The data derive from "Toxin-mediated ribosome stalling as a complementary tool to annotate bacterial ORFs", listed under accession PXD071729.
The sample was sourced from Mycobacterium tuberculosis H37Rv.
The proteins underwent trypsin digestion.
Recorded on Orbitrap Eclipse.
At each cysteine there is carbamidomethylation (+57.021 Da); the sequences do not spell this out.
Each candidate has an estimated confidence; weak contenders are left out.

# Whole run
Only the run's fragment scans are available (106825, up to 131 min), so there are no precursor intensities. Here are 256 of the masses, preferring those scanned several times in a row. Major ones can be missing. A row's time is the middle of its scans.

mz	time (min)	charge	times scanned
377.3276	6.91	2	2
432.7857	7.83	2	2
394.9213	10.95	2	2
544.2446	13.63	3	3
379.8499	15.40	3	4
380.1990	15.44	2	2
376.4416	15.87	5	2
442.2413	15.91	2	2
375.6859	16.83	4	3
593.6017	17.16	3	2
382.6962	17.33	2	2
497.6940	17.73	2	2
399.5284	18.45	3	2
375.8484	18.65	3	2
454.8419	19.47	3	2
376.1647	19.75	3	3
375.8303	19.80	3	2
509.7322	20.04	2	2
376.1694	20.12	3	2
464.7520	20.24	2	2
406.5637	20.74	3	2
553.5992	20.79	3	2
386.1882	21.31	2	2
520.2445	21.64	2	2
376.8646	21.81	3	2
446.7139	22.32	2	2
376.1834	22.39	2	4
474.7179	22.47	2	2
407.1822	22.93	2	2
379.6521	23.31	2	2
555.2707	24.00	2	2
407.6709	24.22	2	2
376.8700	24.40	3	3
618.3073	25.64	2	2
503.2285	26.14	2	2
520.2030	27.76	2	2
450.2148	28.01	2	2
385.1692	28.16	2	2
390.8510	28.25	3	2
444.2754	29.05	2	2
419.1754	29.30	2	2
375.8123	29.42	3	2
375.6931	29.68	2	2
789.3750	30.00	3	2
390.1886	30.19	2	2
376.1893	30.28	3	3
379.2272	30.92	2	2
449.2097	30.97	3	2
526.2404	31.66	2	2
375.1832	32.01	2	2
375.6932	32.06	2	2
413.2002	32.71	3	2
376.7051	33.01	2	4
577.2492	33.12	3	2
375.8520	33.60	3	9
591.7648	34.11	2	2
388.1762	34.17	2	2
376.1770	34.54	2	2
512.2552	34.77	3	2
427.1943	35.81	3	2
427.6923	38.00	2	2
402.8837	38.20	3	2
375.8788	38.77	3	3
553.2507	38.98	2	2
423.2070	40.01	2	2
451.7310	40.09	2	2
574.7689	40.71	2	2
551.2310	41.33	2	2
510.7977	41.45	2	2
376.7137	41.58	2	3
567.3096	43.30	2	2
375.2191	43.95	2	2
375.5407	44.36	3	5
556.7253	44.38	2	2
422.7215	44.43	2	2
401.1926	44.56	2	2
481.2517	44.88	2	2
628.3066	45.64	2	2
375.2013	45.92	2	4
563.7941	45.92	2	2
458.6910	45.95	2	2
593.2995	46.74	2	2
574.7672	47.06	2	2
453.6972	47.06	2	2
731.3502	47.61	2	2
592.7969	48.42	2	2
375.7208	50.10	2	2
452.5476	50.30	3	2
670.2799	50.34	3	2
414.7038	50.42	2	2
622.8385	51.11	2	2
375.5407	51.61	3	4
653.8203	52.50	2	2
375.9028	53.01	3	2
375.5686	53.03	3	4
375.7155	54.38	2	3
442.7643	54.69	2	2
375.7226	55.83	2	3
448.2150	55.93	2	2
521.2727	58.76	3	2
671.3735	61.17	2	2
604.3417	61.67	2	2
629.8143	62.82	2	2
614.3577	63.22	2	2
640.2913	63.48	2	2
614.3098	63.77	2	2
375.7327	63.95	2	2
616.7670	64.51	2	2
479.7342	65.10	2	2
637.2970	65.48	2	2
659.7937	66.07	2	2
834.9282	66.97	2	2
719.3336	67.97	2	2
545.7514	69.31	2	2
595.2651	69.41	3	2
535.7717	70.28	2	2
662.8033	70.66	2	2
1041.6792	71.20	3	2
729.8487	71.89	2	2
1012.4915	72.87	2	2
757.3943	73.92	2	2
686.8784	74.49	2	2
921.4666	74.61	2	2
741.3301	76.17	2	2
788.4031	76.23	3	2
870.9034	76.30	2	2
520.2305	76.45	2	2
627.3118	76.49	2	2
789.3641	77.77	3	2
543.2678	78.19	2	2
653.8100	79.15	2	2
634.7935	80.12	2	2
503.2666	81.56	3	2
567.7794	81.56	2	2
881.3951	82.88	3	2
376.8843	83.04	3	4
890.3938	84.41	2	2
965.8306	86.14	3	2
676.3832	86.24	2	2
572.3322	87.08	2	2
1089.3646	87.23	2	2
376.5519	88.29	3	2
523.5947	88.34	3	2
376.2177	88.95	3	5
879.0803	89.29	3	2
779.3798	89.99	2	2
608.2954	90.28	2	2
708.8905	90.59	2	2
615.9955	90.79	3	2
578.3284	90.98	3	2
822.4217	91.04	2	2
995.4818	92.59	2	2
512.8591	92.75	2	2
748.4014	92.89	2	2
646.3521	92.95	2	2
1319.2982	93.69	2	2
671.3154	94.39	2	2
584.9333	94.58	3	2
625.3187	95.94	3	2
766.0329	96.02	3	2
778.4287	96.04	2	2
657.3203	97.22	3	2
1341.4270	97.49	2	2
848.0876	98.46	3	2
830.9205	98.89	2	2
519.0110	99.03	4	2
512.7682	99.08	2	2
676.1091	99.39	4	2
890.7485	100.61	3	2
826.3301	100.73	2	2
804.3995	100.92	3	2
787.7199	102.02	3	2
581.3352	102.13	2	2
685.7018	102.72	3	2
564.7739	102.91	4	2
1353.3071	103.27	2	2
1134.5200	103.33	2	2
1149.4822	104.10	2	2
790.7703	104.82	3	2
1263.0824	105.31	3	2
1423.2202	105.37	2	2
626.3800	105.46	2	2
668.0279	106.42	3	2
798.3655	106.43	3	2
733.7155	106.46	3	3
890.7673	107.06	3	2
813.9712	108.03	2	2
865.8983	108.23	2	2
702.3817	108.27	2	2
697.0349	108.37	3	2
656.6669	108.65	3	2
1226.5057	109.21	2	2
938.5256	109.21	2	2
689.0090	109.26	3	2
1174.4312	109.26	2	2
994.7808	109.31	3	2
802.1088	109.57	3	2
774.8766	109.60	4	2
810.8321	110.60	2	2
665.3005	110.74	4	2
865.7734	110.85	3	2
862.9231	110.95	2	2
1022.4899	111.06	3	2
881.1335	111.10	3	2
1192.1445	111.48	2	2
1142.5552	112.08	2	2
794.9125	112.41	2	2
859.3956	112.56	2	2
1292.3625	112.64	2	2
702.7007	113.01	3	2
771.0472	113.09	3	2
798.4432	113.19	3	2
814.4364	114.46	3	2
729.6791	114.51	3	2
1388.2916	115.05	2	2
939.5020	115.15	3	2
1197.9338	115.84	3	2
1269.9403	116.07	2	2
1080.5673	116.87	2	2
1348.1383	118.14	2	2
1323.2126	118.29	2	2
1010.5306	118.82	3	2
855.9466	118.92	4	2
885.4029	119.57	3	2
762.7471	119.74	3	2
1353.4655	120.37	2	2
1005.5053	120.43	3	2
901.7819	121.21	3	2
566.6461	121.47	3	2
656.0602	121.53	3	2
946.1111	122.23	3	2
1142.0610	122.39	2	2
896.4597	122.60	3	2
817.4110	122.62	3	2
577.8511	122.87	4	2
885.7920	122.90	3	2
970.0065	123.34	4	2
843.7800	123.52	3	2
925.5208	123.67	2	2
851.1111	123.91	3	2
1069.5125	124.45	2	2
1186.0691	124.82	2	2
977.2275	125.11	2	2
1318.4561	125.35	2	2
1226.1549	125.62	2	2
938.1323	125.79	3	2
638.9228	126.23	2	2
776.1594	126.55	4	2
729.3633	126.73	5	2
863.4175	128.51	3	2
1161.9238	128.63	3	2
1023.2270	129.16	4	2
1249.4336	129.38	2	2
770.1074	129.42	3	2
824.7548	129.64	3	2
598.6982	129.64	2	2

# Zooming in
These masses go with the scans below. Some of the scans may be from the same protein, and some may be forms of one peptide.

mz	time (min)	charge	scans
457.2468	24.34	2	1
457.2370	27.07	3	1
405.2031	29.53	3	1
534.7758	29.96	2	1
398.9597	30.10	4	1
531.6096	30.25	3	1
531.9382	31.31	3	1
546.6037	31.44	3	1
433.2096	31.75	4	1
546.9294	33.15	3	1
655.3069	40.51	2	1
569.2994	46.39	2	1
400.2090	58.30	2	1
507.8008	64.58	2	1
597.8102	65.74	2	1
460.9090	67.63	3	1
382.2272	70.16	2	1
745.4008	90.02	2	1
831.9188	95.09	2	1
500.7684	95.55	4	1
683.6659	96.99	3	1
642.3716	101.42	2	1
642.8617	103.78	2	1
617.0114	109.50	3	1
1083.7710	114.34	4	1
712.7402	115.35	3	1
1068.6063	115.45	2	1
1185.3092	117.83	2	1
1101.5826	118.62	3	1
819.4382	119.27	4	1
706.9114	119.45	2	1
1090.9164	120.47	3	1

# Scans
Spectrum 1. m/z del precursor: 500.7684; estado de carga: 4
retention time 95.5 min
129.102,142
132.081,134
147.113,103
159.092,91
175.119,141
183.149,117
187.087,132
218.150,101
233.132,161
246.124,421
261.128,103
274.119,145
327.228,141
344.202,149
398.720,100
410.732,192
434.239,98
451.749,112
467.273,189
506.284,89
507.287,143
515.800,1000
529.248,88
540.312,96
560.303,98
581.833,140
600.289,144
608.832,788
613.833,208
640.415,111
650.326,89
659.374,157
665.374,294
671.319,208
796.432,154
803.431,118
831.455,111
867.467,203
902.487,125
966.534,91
Leading candidate: TPAVCAALGEPISARPHPR (high, 99%)
From: Carotenoid cleavage oxygenase (Rv0654, P9WPR5)
Peak assignments:
175.119 y1
344.202 y9^3
410.732 y7^2
467.273 y8^2
506.284 y4
507.287 y9-NH3^2
515.800 y9^2
529.248 b5
608.832 y11^2
665.374 y12^2
671.319 b7
803.431 y7-NH3
Another precursor seems to contribute: SWM[+15.9949]LVAHVDQVAK [z=3] - y1 147.113, y2 218.150, b2 274.119, y5 560.303, y6 659.374, y7 796.432, y8 867.467, y9 966.534

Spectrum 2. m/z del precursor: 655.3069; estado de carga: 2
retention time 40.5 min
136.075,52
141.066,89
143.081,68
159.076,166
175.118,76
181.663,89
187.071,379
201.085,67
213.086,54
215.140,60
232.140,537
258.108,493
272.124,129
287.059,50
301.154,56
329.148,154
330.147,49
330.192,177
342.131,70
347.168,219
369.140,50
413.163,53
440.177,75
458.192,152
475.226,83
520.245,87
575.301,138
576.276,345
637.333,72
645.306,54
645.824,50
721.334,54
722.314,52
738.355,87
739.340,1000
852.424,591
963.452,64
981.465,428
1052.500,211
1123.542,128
Leading candidate: GEAAEIYTQN[+0.9840]GR (high, 99%)
From: Conserved protein (Rv3688c, I6X831)
Peak assignments:
136.075 Imm-Y
143.081 int(AA)
159.076 a2
175.118 y1
187.071 b2
201.085 int(EA)
232.140 y2
258.108 b3
272.124 int(EAA)
329.148 b4
330.147 y3-NH3
347.168 y3
440.177 b5-H2O
458.192 b5
475.226 y4
576.276 y5
721.334 y6-H2O
722.314 y6-NH3
739.340 y6
852.424 y7
963.452 b9
981.465 y8
1052.500 y9
1123.542 y10

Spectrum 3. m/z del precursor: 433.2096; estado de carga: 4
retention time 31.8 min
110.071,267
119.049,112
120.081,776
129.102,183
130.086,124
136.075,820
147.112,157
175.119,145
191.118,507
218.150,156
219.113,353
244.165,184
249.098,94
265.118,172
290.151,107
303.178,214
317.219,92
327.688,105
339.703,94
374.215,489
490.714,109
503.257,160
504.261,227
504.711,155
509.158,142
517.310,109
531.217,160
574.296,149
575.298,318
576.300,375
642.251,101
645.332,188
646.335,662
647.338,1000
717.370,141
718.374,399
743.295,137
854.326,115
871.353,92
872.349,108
Leading candidate: YESGDRDPDQHIVAK (fairly high, 90%)
From: Transcriptional regulatory protein (Rv2017, O53463)
Peak assignments:
110.071 Imm-H
129.102 y1-H2O
130.086 y1-NH3
136.075 Imm-Y
147.112 y1
218.150 y2
265.118 a2
317.219 y3
339.703 y6-NH3^2
503.257 y9-NH3^2
642.251 b11-NH3^2
647.338 y11^2
Another precursor seems to contribute: FAAAEAAGR [z=2] - y1 175.119, b2 219.113, b3 290.151, y3 303.178, y4 374.215, y6 574.296, y7 645.332

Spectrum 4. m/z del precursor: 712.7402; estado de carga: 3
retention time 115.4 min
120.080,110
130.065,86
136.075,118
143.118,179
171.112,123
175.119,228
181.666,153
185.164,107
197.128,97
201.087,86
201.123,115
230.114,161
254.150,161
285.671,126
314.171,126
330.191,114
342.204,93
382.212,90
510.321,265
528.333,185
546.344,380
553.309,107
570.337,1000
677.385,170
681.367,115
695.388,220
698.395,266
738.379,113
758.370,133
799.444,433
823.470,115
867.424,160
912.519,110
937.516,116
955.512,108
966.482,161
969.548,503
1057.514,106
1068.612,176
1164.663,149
Leading candidate: GLTQIELAELVGLTQPAINR (fairly high, 90%)
From: Transcriptional regulatory protein (Rv2017, O53463)
Peak assignments:
143.118 a2
171.112 b2
175.119 y1
201.087 int(AE)
230.114 int(TQ)
254.150 b3-H2O
285.671 y5^2
314.171 int(ELA)
342.204 int(ELV)
382.212 b4-H2O
553.309 y5-NH3
570.337 y5
681.367 y6-NH3
698.395 y6
799.444 y7
912.519 y8
955.512 b9
969.548 y9
1068.612 precursor^2
1164.663 y11-NH3

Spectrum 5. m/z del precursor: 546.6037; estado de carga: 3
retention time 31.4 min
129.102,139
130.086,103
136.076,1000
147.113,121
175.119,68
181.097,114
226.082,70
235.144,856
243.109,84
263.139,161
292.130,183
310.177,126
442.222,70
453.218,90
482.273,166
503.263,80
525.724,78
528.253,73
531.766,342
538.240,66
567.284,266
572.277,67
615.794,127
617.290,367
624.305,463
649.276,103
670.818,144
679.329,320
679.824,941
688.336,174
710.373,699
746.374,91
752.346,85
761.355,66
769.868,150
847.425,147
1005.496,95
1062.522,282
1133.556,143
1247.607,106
Leading candidate: VYQNAGGTHPTTTYK (high, 99%)
From: Immunogenic protein MPT64 (mpt64, P9WIN9)
Peak assignments:
129.102 y1-H2O
130.086 y1-NH3
136.076 Imm-Y
147.113 y1
235.144 a2
243.109 int(QN)
263.139 b2
292.130 int(YQ)
310.177 y2
531.766 y10^2
567.284 y11^2
615.794 y12-NH3^2
624.305 y12^2
679.329 y13-H2O^2
679.824 y13-NH3^2
688.336 y13^2
710.373 y6
761.355 y14-NH3^2
769.868 y14^2
847.425 y7
1005.496 y9
1062.522 y10
1133.556 y11
1247.607 y12

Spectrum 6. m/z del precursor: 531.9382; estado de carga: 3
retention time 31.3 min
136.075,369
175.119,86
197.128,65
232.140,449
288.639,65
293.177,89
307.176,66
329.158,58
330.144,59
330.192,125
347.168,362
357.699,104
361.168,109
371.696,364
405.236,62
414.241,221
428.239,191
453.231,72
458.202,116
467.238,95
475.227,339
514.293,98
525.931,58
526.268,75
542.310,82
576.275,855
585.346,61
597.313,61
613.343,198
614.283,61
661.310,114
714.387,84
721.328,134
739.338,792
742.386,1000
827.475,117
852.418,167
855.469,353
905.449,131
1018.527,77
Compared with scan 2, this peptide measures about 284.19 Da heavier. Shared peaks include that scan's y1, y2, y3, y4, y5, y6 and y7. Shifted by that mass: scan 2's b3 to 542.310 (b5 here), b4 to 613.343 (b6 here), b5 to 742.386 (b7 here).
Leading candidate: KRGEAAEIYTQN[+0.9840]GR (high, 99%)
From: Conserved protein (Rv3688c, I6X831)
Peak assignments:
136.075 Imm-Y
175.119 y1
232.140 y2
288.639 y5^2
307.176 b6^2
329.158 y3-H2O
330.144 y3-NH3
347.168 y3
361.168 y6-H2O^2
371.696 b7^2
428.239 b8^2
458.202 y4-NH3
475.227 y4
525.931 precursor-H2O^3
526.268 precursor-NH3^3
542.310 b5
576.275 y5
585.346 a6
613.343 b6
714.387 a7
721.328 y6-H2O
739.338 y6
742.386 b7
827.475 a8
852.418 y7
855.469 b8
1018.527 b9

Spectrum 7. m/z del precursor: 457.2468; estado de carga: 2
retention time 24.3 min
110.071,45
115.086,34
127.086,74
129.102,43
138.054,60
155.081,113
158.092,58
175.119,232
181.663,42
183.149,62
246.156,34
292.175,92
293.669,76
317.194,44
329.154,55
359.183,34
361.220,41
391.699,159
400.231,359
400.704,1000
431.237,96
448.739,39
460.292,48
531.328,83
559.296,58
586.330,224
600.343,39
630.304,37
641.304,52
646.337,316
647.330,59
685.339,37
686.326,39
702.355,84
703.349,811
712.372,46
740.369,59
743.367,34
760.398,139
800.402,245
Leading candidate: LPGSQNAAR (high, 99%)
From: Probable doxorubicin resistance ABC transporter permease protein DrrC (drrC, P9WG21)
Peak assignments:
127.086 int(PG-CO)
155.081 int(PG)
158.092 y1-NH3
175.119 y1
183.149 a2
246.156 y2
317.194 y3
391.699 y8-H2O^2
400.704 y8^2
431.237 y4
559.296 y5
685.339 y7-H2O
686.326 y7-NH3
703.349 y7
800.402 y8

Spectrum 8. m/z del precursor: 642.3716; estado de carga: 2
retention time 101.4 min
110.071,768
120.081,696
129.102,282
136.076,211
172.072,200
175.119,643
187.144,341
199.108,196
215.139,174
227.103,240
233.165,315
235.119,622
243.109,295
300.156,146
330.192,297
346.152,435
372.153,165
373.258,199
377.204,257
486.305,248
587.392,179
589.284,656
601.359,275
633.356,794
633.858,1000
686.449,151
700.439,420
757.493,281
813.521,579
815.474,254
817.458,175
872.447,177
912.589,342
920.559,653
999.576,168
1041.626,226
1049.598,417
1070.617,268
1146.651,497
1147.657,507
Leading candidate: NGAEVLVLDVVR (high, 99%)
From: Carotenoid cleavage oxygenase (Rv0654, P9WPR5)
Peak assignments:
172.072 b2
175.119 y1
243.109 b3
300.156 int(AEV)
372.153 b4
373.258 y3
601.359 y5
633.356 precursor-H2O^2
633.858 precursor-NH3^2
700.439 y6
813.521 y7
912.589 y8
1041.626 y9
Another precursor seems to contribute: HPEYAVSVLLR [z=2] - b2 235.119, y5 587.392, y7 757.493, y8 920.559, y9 1049.598, y10 1146.651

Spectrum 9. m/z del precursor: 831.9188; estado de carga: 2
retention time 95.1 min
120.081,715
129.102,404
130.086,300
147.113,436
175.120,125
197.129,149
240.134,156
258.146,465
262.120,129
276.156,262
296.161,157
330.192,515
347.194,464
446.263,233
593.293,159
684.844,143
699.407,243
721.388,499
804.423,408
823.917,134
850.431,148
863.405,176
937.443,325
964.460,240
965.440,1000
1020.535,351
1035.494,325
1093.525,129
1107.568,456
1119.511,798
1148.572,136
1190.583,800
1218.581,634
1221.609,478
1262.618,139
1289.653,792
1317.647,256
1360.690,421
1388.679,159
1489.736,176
Leading candidate: WTINLATGAVTAECR (fairly high, 90%)
From: Carotenoid cleavage oxygenase (Rv0654, P9WPR5)
Peak assignments:
175.120 y1
863.405 y8
964.460 y9
1035.494 y10
1148.572 y11
1262.618 y12

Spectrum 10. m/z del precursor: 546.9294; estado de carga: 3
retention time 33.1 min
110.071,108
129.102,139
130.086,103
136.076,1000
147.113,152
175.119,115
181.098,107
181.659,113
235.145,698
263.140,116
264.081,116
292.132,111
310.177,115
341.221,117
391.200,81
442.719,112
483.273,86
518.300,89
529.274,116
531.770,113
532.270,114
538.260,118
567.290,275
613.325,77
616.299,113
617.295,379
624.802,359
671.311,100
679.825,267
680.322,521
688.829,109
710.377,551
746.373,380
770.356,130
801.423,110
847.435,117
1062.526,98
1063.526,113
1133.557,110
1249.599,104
Relative to scan 5, the neutral mass is about 0.98 Da heavier. Recurring here: that scan's y1, y2, y6, y7, y10, y10^2, y11 and y11^2. Moved by the same mass, divided by the ion's charge: that scan's y12^2 to 624.802, y13^2 to 688.829, y14^2 to 770.356.
Leading candidate: VYQN[+0.9840]AGGTHPTTTYK (high, 99%)
From: Immunogenic protein MPT64 (mpt64, P9WIN9)
Peak assignments:
110.071 Imm-H
129.102 y1-H2O
130.086 y1-NH3
136.076 Imm-Y
147.113 y1
235.145 a2
263.140 b2
292.132 int(YQ)
310.177 y2
391.200 b3
531.770 y10^2
532.270 y10^2 13C
567.290 y11^2
613.325 y5
616.299 y12-NH3^2
624.802 y12^2
679.825 y13-H2O^2
680.322 y13-NH3^2
688.829 y13^2
710.377 y6
770.356 y14^2
847.435 y7
1062.526 y10
1063.526 y10 13C
1133.557 y11

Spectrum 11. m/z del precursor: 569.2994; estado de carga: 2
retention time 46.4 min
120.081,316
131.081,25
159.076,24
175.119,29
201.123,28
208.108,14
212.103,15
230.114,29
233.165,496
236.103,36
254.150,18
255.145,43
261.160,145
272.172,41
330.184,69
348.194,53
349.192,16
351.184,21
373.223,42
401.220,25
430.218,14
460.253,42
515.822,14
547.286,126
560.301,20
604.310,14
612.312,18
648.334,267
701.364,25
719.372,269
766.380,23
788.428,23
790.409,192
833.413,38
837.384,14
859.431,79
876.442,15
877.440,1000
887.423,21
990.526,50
Leading candidate: FLSAATSSTPR (high, 99%)
From: Immunogenic protein MPT64 (mpt64, P9WIN9)
Peak assignments:
120.081 Imm-F
131.081 int(SA-CO)
159.076 int(SA)
175.119 y1
201.123 int(LS)
212.103 int(SAA-H2O)
230.114 int(SAA)
233.165 a2
255.145 y2-NH3
261.160 b2
272.172 y2
330.184 b3-H2O
348.194 b3
351.184 y7-H2O^2
373.223 y3
401.220 b4-H2O
430.218 y9-H2O^2
460.253 y4
547.286 y5
560.301 precursor-H2O^2
648.334 y6
701.364 y7-H2O
719.372 y7
790.409 y8
859.431 y9-H2O
877.440 y9
990.526 y10

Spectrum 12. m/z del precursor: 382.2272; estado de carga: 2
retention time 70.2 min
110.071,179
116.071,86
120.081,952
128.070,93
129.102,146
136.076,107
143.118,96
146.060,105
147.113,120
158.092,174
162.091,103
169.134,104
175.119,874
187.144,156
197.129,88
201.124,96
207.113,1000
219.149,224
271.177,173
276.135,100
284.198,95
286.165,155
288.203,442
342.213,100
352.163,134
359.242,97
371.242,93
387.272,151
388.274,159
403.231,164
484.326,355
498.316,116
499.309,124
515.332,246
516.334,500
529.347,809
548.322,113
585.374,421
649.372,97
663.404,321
Leading candidate: SFGLLAR (medium, 80%)
From: Probable doxorubicin resistance ABC transporter permease protein DrrC (drrC, P9WG21), if the peptide is right
Peak assignments:
120.081 Imm-F
158.092 y1-NH3
175.119 y1
207.113 a2
284.198 int(GLL)
342.213 y3-NH3
359.242 y3
529.347 y5

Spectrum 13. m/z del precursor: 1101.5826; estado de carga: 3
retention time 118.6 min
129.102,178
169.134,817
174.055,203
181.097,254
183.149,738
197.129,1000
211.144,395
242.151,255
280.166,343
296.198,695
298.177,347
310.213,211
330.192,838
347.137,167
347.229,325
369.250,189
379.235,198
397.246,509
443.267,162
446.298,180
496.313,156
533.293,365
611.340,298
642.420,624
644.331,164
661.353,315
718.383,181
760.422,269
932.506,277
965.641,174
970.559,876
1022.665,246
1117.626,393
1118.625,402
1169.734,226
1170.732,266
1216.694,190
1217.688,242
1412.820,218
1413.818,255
Leading candidate: KPITYDTLW[+31.9898]QADTDPLPVVFPIVQGELSK (very low, 35%)
From: Immunogenic protein MPT64 (mpt64, P9WIN9), if the peptide is right
Peak assignments:
129.102 y1-H2O
296.198 int(PVV)
310.213 int(LPV)
347.229 y3
443.267 int(PVVF)
533.293 y5
644.331 y6-NH3
661.353 y6
718.383 b6
760.422 y7
932.506 b8
970.559 y9
1117.626 y10
1118.625 y10 13C
1216.694 y11
1217.688 y11 13C
1412.820 y13
1413.818 y13 13C

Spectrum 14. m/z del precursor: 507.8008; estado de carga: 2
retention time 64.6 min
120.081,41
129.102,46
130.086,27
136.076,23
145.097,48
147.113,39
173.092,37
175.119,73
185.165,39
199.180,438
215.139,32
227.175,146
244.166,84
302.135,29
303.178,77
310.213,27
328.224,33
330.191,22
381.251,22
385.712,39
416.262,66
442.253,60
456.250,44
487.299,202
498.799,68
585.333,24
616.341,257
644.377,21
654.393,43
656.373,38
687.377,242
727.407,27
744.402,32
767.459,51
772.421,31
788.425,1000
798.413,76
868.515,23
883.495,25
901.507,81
Leading candidate: LLTAEALGAR (high, 99%)
From: 5,6-dimethylbenzimidazole synthase (bluB, A0A0U0QGN8)
Peak assignments:
145.097 int(TA-CO)
173.092 int(TA)
175.119 y1
199.180 a2
215.139 int(LT)
227.175 b2
302.135 int(TAE)
303.178 y3
310.213 b3-H2O
328.224 b3
381.251 b4-H2O
385.712 y8-H2O^2
416.262 y4
442.253 y9-H2O^2
487.299 y5
498.799 precursor-H2O^2
616.341 y6
687.377 y7
788.425 y8
883.495 y9-H2O
901.507 y9

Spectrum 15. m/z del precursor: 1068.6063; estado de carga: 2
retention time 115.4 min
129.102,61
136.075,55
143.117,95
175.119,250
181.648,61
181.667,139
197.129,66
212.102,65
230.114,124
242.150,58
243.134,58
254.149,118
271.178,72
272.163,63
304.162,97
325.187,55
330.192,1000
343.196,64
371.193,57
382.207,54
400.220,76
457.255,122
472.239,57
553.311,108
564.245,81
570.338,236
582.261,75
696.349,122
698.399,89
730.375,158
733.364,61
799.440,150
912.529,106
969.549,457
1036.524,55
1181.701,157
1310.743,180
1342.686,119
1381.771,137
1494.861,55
Same neutral mass as scan 4, in a different charge state and at about the same time. Shared peaks include that scan's y1, y5, y6, y7, y8 and y9.
Leading candidate: GLTQIELAELVGLTQPAINR (high, 99%)
From: Transcriptional regulatory protein (Rv2017, O53463)
Peak assignments:
143.117 a2
175.119 y1
212.102 int(TQ-H2O)
230.114 int(TQ)
242.150 int(QI)
243.134 int(IE)
254.149 b3-H2O
272.163 b3
325.187 int(LTQ-H2O)
343.196 int(LTQ)
371.193 int(QIE)
382.207 b4-H2O
400.220 b4
472.239 int(TQIE)
553.311 y5-NH3
570.338 y5
698.399 y6
799.440 y7
912.529 y8
969.549 y9
1181.701 y11
1310.743 y12
1381.771 y13
1494.861 y14

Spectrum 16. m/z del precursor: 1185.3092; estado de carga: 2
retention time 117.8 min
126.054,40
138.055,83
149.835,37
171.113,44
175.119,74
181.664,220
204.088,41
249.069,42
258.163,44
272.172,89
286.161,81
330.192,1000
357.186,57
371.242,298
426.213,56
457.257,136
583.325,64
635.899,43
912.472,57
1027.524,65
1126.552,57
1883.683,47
Leading candidate: none found

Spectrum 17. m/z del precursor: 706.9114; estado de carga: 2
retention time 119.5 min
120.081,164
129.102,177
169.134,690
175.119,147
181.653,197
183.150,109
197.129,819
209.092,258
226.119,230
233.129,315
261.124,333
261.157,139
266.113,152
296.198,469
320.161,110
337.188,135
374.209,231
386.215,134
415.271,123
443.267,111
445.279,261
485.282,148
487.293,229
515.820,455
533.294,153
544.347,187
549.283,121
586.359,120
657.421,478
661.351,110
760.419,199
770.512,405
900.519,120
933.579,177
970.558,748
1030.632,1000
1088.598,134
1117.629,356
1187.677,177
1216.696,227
Leading candidate: PVVFPIVQGELSK (high, 99%)
From: Immunogenic protein MPT64 (mpt64, P9WIN9)
Peak assignments:
120.081 Imm-F
129.102 y1-H2O
169.134 a2
197.129 b2
296.198 b3
415.271 a4
443.267 b4
533.294 y5
661.351 y6
760.419 y7
970.558 y9
1117.629 y10
1216.696 y11

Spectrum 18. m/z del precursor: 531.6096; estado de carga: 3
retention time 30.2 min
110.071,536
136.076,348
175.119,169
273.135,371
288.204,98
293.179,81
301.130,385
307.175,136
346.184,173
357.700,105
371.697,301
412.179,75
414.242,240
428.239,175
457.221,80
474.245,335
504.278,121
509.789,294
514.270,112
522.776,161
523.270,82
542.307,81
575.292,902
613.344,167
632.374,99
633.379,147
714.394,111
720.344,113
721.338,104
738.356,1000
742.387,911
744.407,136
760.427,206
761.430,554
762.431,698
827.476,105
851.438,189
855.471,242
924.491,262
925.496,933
Against scan 6, the neutral mass is about 0.99 Da lighter. The peaks in common include scan 6's b5, b6, b6^2, b7, b7^2, b8, b8^2 and y1. Shifted by that mass: scan 6's y3 to 346.184, y4 to 474.245, y5 to 575.292, y6 to 738.356, y7 to 851.438.
Leading candidate: KRGEAAEIYTQNGR (high, 99%)
From: Conserved protein (Rv3688c, I6X831)
Peak assignments:
136.076 Imm-Y
175.119 y1
307.175 b6^2
346.184 y3
371.697 b7^2
428.239 b8^2
457.221 y4-NH3
474.245 y4
542.307 b5
575.292 y5
613.344 b6
714.394 a7
720.344 y6-H2O
738.356 y6
742.387 b7
827.476 a8
851.438 y7
855.471 b8

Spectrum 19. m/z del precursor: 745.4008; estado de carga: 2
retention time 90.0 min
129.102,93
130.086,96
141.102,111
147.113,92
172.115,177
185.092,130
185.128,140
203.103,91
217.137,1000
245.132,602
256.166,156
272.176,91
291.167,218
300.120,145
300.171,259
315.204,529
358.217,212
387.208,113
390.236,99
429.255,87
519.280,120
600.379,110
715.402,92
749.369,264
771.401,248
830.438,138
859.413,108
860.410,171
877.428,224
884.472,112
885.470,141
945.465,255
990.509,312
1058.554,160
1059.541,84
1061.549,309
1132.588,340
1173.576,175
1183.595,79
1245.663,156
Leading candidate: MLLAAIQTEEVSGK (high, 99%)
From: Conserved protein (Rv3688c, I6X831)
Peak assignments:
129.102 y1-H2O
130.086 y1-NH3
147.113 y1
185.128 int(LA)
217.137 a2
245.132 b2
256.166 int(LAA)
291.167 y3
358.217 b3
390.236 y4
429.255 b4
519.280 y5
749.369 y7
859.413 y8-H2O
877.428 y8
990.509 y9
1061.549 y10
1132.588 y11
1245.663 y12

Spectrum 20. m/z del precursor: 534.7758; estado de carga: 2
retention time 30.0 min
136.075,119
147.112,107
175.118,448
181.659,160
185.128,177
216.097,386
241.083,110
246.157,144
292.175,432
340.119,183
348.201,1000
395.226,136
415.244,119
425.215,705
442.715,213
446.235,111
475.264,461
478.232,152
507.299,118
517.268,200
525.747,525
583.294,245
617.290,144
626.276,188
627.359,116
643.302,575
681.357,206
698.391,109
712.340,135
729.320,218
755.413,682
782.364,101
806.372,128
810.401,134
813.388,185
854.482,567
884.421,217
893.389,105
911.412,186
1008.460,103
Leading candidate: LAATEHAEAR (high, 99%)
From: Conserved protein (Rv3688c, I6X831)
Peak assignments:
175.118 y1
185.128 b2
246.157 y2
442.715 y8^2
446.235 y4
478.232 y9^2
583.294 y5
712.340 y6
813.388 y7
884.421 y8

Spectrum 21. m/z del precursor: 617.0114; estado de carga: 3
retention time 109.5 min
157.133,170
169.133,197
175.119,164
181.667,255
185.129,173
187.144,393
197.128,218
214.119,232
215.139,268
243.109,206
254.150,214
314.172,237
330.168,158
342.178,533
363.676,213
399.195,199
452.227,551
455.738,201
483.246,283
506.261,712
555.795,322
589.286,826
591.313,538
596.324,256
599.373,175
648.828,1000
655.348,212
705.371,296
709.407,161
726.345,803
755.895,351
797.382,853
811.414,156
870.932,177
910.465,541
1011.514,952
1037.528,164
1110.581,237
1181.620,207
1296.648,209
Leading candidate: LAEILGVTDDLLIHGNR (fairly high, 90%)
From: Transcriptional regulatory protein (Rv2017, O53463)
Peak assignments:
157.133 a2
175.119 y1
185.129 b2
314.172 b3
483.246 y4
596.324 y5
655.348 y12^2
709.407 y6
Another precursor seems to contribute: VNQIGTLTETLDAVTLAHHGGYR [z=4] - b2 214.119, b3 342.178, y4 452.227, y5 589.286, y6 726.345, y7 797.382, y8 910.465, y9 1011.514, y10 1110.581, y11 1181.620, y12 1296.648

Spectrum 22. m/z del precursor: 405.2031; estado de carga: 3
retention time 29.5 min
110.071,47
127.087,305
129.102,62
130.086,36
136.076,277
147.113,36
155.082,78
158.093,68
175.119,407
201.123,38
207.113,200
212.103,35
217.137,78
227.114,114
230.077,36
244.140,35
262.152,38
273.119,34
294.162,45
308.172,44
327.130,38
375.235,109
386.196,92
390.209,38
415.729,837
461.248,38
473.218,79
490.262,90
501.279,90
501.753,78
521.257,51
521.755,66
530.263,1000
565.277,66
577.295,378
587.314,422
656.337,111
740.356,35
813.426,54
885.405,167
Leading candidate: GPGGDSRPSLDR (high, 99%)
From: Carotenoid cleavage oxygenase (Rv0654, P9WPR5)
Peak assignments:
127.087 a2
155.082 b2
158.093 y1-NH3
175.119 y1
201.123 int(SL)
212.103 b3
230.077 int(GGD)
244.140 int(SR)
273.119 y2-NH3
294.162 y5^2
327.130 int(PGGD)
386.196 y11^3
415.729 y7^2
490.262 y4
501.753 y9^2
521.257 y10-H2O^2
521.755 y10-NH3^2
530.263 y10^2
587.314 y5
813.426 y7-NH3

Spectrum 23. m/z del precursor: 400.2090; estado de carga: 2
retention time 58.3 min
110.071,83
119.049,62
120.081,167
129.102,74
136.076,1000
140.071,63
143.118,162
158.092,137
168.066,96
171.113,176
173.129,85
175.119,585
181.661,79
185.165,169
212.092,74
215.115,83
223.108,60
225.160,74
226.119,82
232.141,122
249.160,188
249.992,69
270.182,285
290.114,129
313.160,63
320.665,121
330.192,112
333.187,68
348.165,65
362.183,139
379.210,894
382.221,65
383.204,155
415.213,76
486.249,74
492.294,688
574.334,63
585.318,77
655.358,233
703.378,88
Leading candidate: GSYIFGR (high, 99%)
From: 5,6-dimethylbenzimidazole synthase (bluB, A0A0U0QGN8)
Peak assignments:
120.081 Imm-F
136.076 Imm-Y
158.092 y1-NH3
175.119 y1
215.115 y2-NH3
232.141 y2
290.114 b3-H2O
362.183 y3-NH3
379.210 y3
492.294 y4
655.358 y5

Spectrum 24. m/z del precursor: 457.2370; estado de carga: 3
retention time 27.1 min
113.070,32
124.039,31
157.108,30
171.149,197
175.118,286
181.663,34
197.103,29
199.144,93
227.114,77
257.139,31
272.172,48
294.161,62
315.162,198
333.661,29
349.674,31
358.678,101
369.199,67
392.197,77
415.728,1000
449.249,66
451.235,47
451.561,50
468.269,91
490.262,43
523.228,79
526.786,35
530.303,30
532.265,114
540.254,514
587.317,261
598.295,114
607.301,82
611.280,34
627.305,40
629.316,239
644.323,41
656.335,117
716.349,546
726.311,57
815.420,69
Relative to scan 22, the neutral mass is about 156.10 Da heavier. Shared peaks include that scan's y1, y4, y5, y5^2 and y7^2.
Leading candidate: RGPGGDSRPSLDR (fairly high, 90%)
From: Carotenoid cleavage oxygenase (Rv0654, P9WPR5)
Peak assignments:
157.108 y1-H2O
175.118 y1
197.103 b2-NH3
294.161 y5^2
392.197 b8^2
415.728 y7^2
451.235 precursor-H2O^3
451.561 precursor-NH3^3
490.262 y4
523.228 b6-NH3
532.265 b11-NH3^2
540.254 b6
587.317 y5
598.295 b12^2
607.301 y12^2
Another precursor seems to contribute: VVSPYGHR [z=2] - b2 199.144, y3 369.199, y5 629.316, y6 716.349, y7 815.420

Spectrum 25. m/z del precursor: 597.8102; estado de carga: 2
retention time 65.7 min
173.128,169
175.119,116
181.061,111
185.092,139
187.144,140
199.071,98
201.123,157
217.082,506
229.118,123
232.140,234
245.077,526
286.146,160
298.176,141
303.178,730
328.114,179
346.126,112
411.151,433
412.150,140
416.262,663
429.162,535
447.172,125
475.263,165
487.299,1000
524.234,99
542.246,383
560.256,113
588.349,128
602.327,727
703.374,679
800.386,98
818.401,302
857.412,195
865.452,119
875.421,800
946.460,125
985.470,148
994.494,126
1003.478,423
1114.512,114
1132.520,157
Leading candidate: SLENYIAQTR (fairly high, 90%)
From: Immunogenic protein MPT64 (mpt64, P9WIN9)
Peak assignments:
173.128 a2
175.119 y1
201.123 b2
475.263 y4
588.349 y5
865.452 y7
994.494 y8
1003.478 b9-NH3
Another precursor seems to contribute: DETTIVEGAGDTDAIAGR [z=3] - y2 232.140, b2 245.077, y3 303.178, b3 346.126, y4 416.262, b4 447.172, y5 487.299, b5 560.256, y6 602.327, y7 703.374, y8 818.401, y9 875.421, y10 946.460, y12 1132.520

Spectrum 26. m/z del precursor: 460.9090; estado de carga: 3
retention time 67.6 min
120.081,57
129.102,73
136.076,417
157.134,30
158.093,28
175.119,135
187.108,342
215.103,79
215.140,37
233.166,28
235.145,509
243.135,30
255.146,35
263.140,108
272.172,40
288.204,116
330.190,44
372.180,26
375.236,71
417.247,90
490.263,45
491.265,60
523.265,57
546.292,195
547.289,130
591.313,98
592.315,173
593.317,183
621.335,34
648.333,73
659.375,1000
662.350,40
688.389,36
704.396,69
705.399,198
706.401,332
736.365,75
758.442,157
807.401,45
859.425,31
Compared with scan 11, this peptide measures about 243.12 Da heavier. Shared peaks include scan 11's y1, y2, y5 and y6. Moved by the same mass: that scan's b3 to 591.313 (b5 here).
Leading candidate: DKFLSAATSSTPR (fairly high, 90%)
From: Immunogenic protein MPT64 (mpt64, P9WIN9)
Peak assignments:
120.081 Imm-F
158.093 y1-NH3
175.119 y1
255.146 y2-NH3
272.172 y2
547.289 y5
591.313 b5
648.333 y6
662.350 b6
859.425 y9-H2O
Another precursor seems to contribute: YVLEELR [z=2] - b2 263.140, y2 288.204, y3 417.247, y4 546.292, y5 659.375, y6 758.442

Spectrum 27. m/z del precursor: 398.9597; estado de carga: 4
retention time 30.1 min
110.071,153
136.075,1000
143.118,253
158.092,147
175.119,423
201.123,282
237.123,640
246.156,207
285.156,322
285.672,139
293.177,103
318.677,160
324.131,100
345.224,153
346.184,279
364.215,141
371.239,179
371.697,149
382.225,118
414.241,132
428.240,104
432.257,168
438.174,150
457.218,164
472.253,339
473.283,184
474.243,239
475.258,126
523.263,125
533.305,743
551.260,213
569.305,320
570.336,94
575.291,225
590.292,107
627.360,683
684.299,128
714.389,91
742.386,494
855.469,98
The same neutral mass as scan 18, in a different charge state and at about the same time. The peaks in common include that scan's b7, b7^2, b8, b8^2, y1, y3, y4 and y5.
Leading candidate: KRGEAAEIYTQNGR (fairly high, 90%)
From: Conserved protein (Rv3688c, I6X831)
Peak assignments:
136.075 Imm-Y
158.092 y1-NH3
175.119 y1
346.184 y3
371.697 b7^2
428.240 b8^2
457.218 y4-NH3
474.243 y4
575.291 y5
714.389 a7
742.386 b7
855.469 b8
Another precursor seems to contribute: AVGPQVAR [z=2] - y2 246.156, y3 345.224, y4 473.283, y5 570.336, y6 627.360

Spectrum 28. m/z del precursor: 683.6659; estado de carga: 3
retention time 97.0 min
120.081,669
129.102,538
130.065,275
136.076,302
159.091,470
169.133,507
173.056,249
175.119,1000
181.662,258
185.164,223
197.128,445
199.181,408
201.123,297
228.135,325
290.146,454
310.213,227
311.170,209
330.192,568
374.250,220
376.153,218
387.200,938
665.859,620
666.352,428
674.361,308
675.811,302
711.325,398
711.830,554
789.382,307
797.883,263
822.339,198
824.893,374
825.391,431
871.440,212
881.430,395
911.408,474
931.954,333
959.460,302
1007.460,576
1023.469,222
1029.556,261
Leading candidate: WTINLATGAVTAECRDDR (fairly high, 90%)
From: Carotenoid cleavage oxygenase (Rv0654, P9WPR5)
Peak assignments:
159.091 Imm-W
175.119 y1
228.135 int(GAV)
290.146 y2
675.811 y12^2
711.325 y13^2
711.830 y13^2 13C
824.893 y15^2
825.391 y15^2 13C
881.430 y16^2
931.954 y17^2

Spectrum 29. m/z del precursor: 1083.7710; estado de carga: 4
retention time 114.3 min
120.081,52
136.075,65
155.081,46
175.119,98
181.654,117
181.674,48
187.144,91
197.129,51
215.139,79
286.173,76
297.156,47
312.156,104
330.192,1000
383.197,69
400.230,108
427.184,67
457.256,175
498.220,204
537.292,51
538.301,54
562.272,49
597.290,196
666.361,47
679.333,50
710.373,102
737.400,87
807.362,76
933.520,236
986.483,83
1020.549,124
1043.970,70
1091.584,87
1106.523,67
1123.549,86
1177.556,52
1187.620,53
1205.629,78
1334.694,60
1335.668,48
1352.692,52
Leading candidate: TLALVEAGVVNYELTDELDTVGPCDFDGTLHGGYTAHPQR picked at isotope +1 (low, 60%)
From: Carotenoid cleavage oxygenase (Rv0654, P9WPR5), if the peptide is right
Peak assignments:
120.081 Imm-F
136.075 Imm-Y
175.119 y1
187.144 a2
197.129 b2-H2O
215.139 b2
286.173 b3
400.230 y3
537.292 y4
538.301 y4 13C
562.272 y10^2
986.483 y9
1106.523 y10-NH3
1123.549 y10

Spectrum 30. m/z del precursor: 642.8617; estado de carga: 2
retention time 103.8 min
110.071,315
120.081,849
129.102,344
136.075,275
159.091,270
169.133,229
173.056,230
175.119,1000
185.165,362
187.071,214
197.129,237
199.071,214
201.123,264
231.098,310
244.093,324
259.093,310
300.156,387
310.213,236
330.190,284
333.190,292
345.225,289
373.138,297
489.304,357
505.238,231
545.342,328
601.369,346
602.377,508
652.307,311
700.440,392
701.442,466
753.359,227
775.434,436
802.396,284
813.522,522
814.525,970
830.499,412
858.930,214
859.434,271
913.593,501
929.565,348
Compared with scan 8, this peptide measures about 0.98 Da heavier. Recurring here: that scan's y1, y5, y6 and y7. Moved by the same mass: that scan's b2 to 173.056, b3 to 244.093, b4 to 373.138.
Leading candidate: N[+0.9840]GAEVLVLDVVR (high, 98%)
From: Carotenoid cleavage oxygenase (Rv0654, P9WPR5)
Peak assignments:
173.056 b2
175.119 y1
244.093 b3
300.156 int(AEV)
373.138 b4
601.369 y5
700.440 y6
813.522 y7

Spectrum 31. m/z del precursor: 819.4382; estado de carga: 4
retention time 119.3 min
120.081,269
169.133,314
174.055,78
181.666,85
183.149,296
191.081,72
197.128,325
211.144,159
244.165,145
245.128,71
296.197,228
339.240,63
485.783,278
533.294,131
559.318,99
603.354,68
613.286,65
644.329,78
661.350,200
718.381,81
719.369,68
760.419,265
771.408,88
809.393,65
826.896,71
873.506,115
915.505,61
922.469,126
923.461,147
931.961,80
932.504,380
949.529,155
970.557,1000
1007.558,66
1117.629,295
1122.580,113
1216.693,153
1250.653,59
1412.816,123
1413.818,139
Against scan 17, the neutral mass is about 1861.92 Da heavier. Recurring here: scan 17's y5, y6, y7, y9, y10 and y11.
Leading candidate: KPITYDTLW[+3.9949]QADTDPLPVVFPIVQGELSK (fairly high, 90%)
From: Immunogenic protein MPT64 (mpt64, P9WIN9)
Peak assignments:
120.081 Imm-F
169.133 int(PV-CO)
183.149 int(PI-CO)
197.128 int(PV)
211.144 int(PI)
245.128 int(FP)
296.197 int(PVV)
339.240 b3
485.783 y9^2
533.294 y5
559.318 y10^2
603.354 b5
644.329 y6-NH3
661.350 y6
718.381 b6
760.419 y7
826.896 b14^2
873.506 y8
923.461 b16-NH3^2
931.961 b16^2
932.504 b8
970.557 y9
1117.629 y10
1122.580 b9
1216.693 y11
1250.653 b10
1412.816 y13
1413.818 y13 13C

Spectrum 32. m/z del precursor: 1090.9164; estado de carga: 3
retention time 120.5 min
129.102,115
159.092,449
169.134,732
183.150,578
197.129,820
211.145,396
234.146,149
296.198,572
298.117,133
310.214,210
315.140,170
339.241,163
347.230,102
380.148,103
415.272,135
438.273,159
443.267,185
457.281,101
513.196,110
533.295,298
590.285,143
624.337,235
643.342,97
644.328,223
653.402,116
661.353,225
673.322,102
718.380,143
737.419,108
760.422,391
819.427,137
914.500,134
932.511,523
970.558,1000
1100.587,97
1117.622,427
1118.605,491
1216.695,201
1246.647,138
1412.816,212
Against scan 31, this peptide measures about 4.00 Da lighter. The peaks in common include that scan's b8, y5, y6, y7, y9, y10, y11 and y13. Moved by the same mass: that scan's b10 to 1246.647.
Leading candidate: KPITYDTLWQADTDPLPVVFPIVQGELSK (high, 99%)
From: Immunogenic protein MPT64 (mpt64, P9WIN9)
Peak assignments:
129.102 y1-H2O
159.092 Imm-W
169.134 int(PV-CO)
183.150 int(PI-CO)
197.129 int(PV)
211.145 int(PI)
234.146 y2
296.198 int(PVV)
310.214 int(LPV)
339.241 b3
347.230 y3
380.148 int(TYD)
438.273 int(PIVQ)
443.267 int(PVVF)
457.281 int(VFPI)
533.295 y5
590.285 int(PITYD)
624.337 int(PIVQGE)
643.342 y6-H2O
644.328 y6-NH3
653.402 int(PLPVVF)
661.353 y6
718.380 b6
760.422 y7
819.427 b7
914.500 b8-H2O
932.511 b8
970.558 y9
1100.587 b9-H2O
1117.622 y10
1216.695 y11
1246.647 b10
1412.816 y13

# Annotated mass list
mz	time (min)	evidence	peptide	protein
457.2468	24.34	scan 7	LPGSQNAAR	drrC
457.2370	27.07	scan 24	RGPGGDSRPSLDR	Rv0654
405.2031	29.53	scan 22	GPGGDSRPSLDR	Rv0654
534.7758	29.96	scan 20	LAATEHAEAR	Conserved protein (I6X831)
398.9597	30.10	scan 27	KRGEAAEIYTQNGR	Conserved protein (I6X831)
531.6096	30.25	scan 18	KRGEAAEIYTQNGR	Conserved protein (I6X831)
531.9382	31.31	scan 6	KRGEAAEIYTQN[+0.9840]GR	Conserved protein (I6X831)
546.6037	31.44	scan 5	VYQNAGGTHPTTTYK	mpt64
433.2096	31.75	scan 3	YESGDRDPDQHIVAK	Transcriptional regulatory protein (O53463)
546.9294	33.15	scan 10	VYQN[+0.9840]AGGTHPTTTYK	mpt64
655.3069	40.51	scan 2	GEAAEIYTQN[+0.9840]GR	Conserved protein (I6X831)
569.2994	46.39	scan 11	FLSAATSSTPR	mpt64
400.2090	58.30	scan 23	GSYIFGR	bluB
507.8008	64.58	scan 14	LLTAEALGAR	bluB
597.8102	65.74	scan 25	SLENYIAQTR	mpt64
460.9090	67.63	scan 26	DKFLSAATSSTPR	mpt64
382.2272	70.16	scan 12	SFGLLAR (uncertain)	drrC, if the peptide is right
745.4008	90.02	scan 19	MLLAAIQTEEVSGK	Conserved protein (I6X831)
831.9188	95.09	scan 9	WTINLATGAVTAECR	Rv0654
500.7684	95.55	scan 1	TPAVCAALGEPISARPHPR	Rv0654
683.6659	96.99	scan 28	WTINLATGAVTAECRDDR	Rv0654
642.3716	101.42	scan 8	NGAEVLVLDVVR	Rv0654
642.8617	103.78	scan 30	N[+0.9840]GAEVLVLDVVR	Rv0654
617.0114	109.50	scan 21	LAEILGVTDDLLIHGNR	Transcriptional regulatory protein (O53463)
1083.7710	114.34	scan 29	TLALVEAGVVNYELTDELDTVGPCDFDGTLHGGYTAHPQR picked at isotope +1 (uncertain)	Rv0654, if the peptide is right
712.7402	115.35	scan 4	GLTQIELAELVGLTQPAINR	Transcriptional regulatory protein (O53463)
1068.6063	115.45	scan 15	GLTQIELAELVGLTQPAINR	Transcriptional regulatory protein (O53463)
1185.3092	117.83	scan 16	unknown	-
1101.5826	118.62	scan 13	KPITYDTLW[+31.9898]QADTDPLPVVFPIVQGELSK (only a guess)	mpt64, if the peptide is right
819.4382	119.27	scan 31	KPITYDTLW[+3.9949]QADTDPLPVVFPIVQGELSK	mpt64
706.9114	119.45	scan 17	PVVFPIVQGELSK	mpt64
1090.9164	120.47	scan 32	KPITYDTLWQADTDPLPVVFPIVQGELSK	mpt64

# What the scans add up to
- Scans 1, 8, 9, 22, 24, 28 and 30: 6 peptides of Carotenoid cleavage oxygenase (Rv0654, P9WPR5). These scans cover residues 89-107, 324-335 and 345-375 of its 501 residues. Scan 29 may belong here too.
- Scans 2, 6, 18, 19, 20 and 27: 4 peptides of Conserved protein (Rv3688c, I6X831). These scans cover residues 29-42, 62-75 and 78-87 of its 154 residues.
- Scans 3, 4, 15 and 21: 3 peptides of Transcriptional regulatory protein (Rv2017, O53463). These scans cover residues 16-67 of its 346 residues.
- Scans 5, 10, 11, 17, 25, 26, 31 and 32: 6 peptides of Immunogenic protein MPT64 (mpt64, P9WIN9). These scans cover residues 65-87, 116-130 and 140-168 of its 228 residues. Scan 13 may belong here too.
- Scans 14 and 23: 2 peptides of 5,6-dimethylbenzimidazole synthase (bluB, A0A0U0QGN8). These scans cover residues 94-103 and 131-137 of its 241 residues.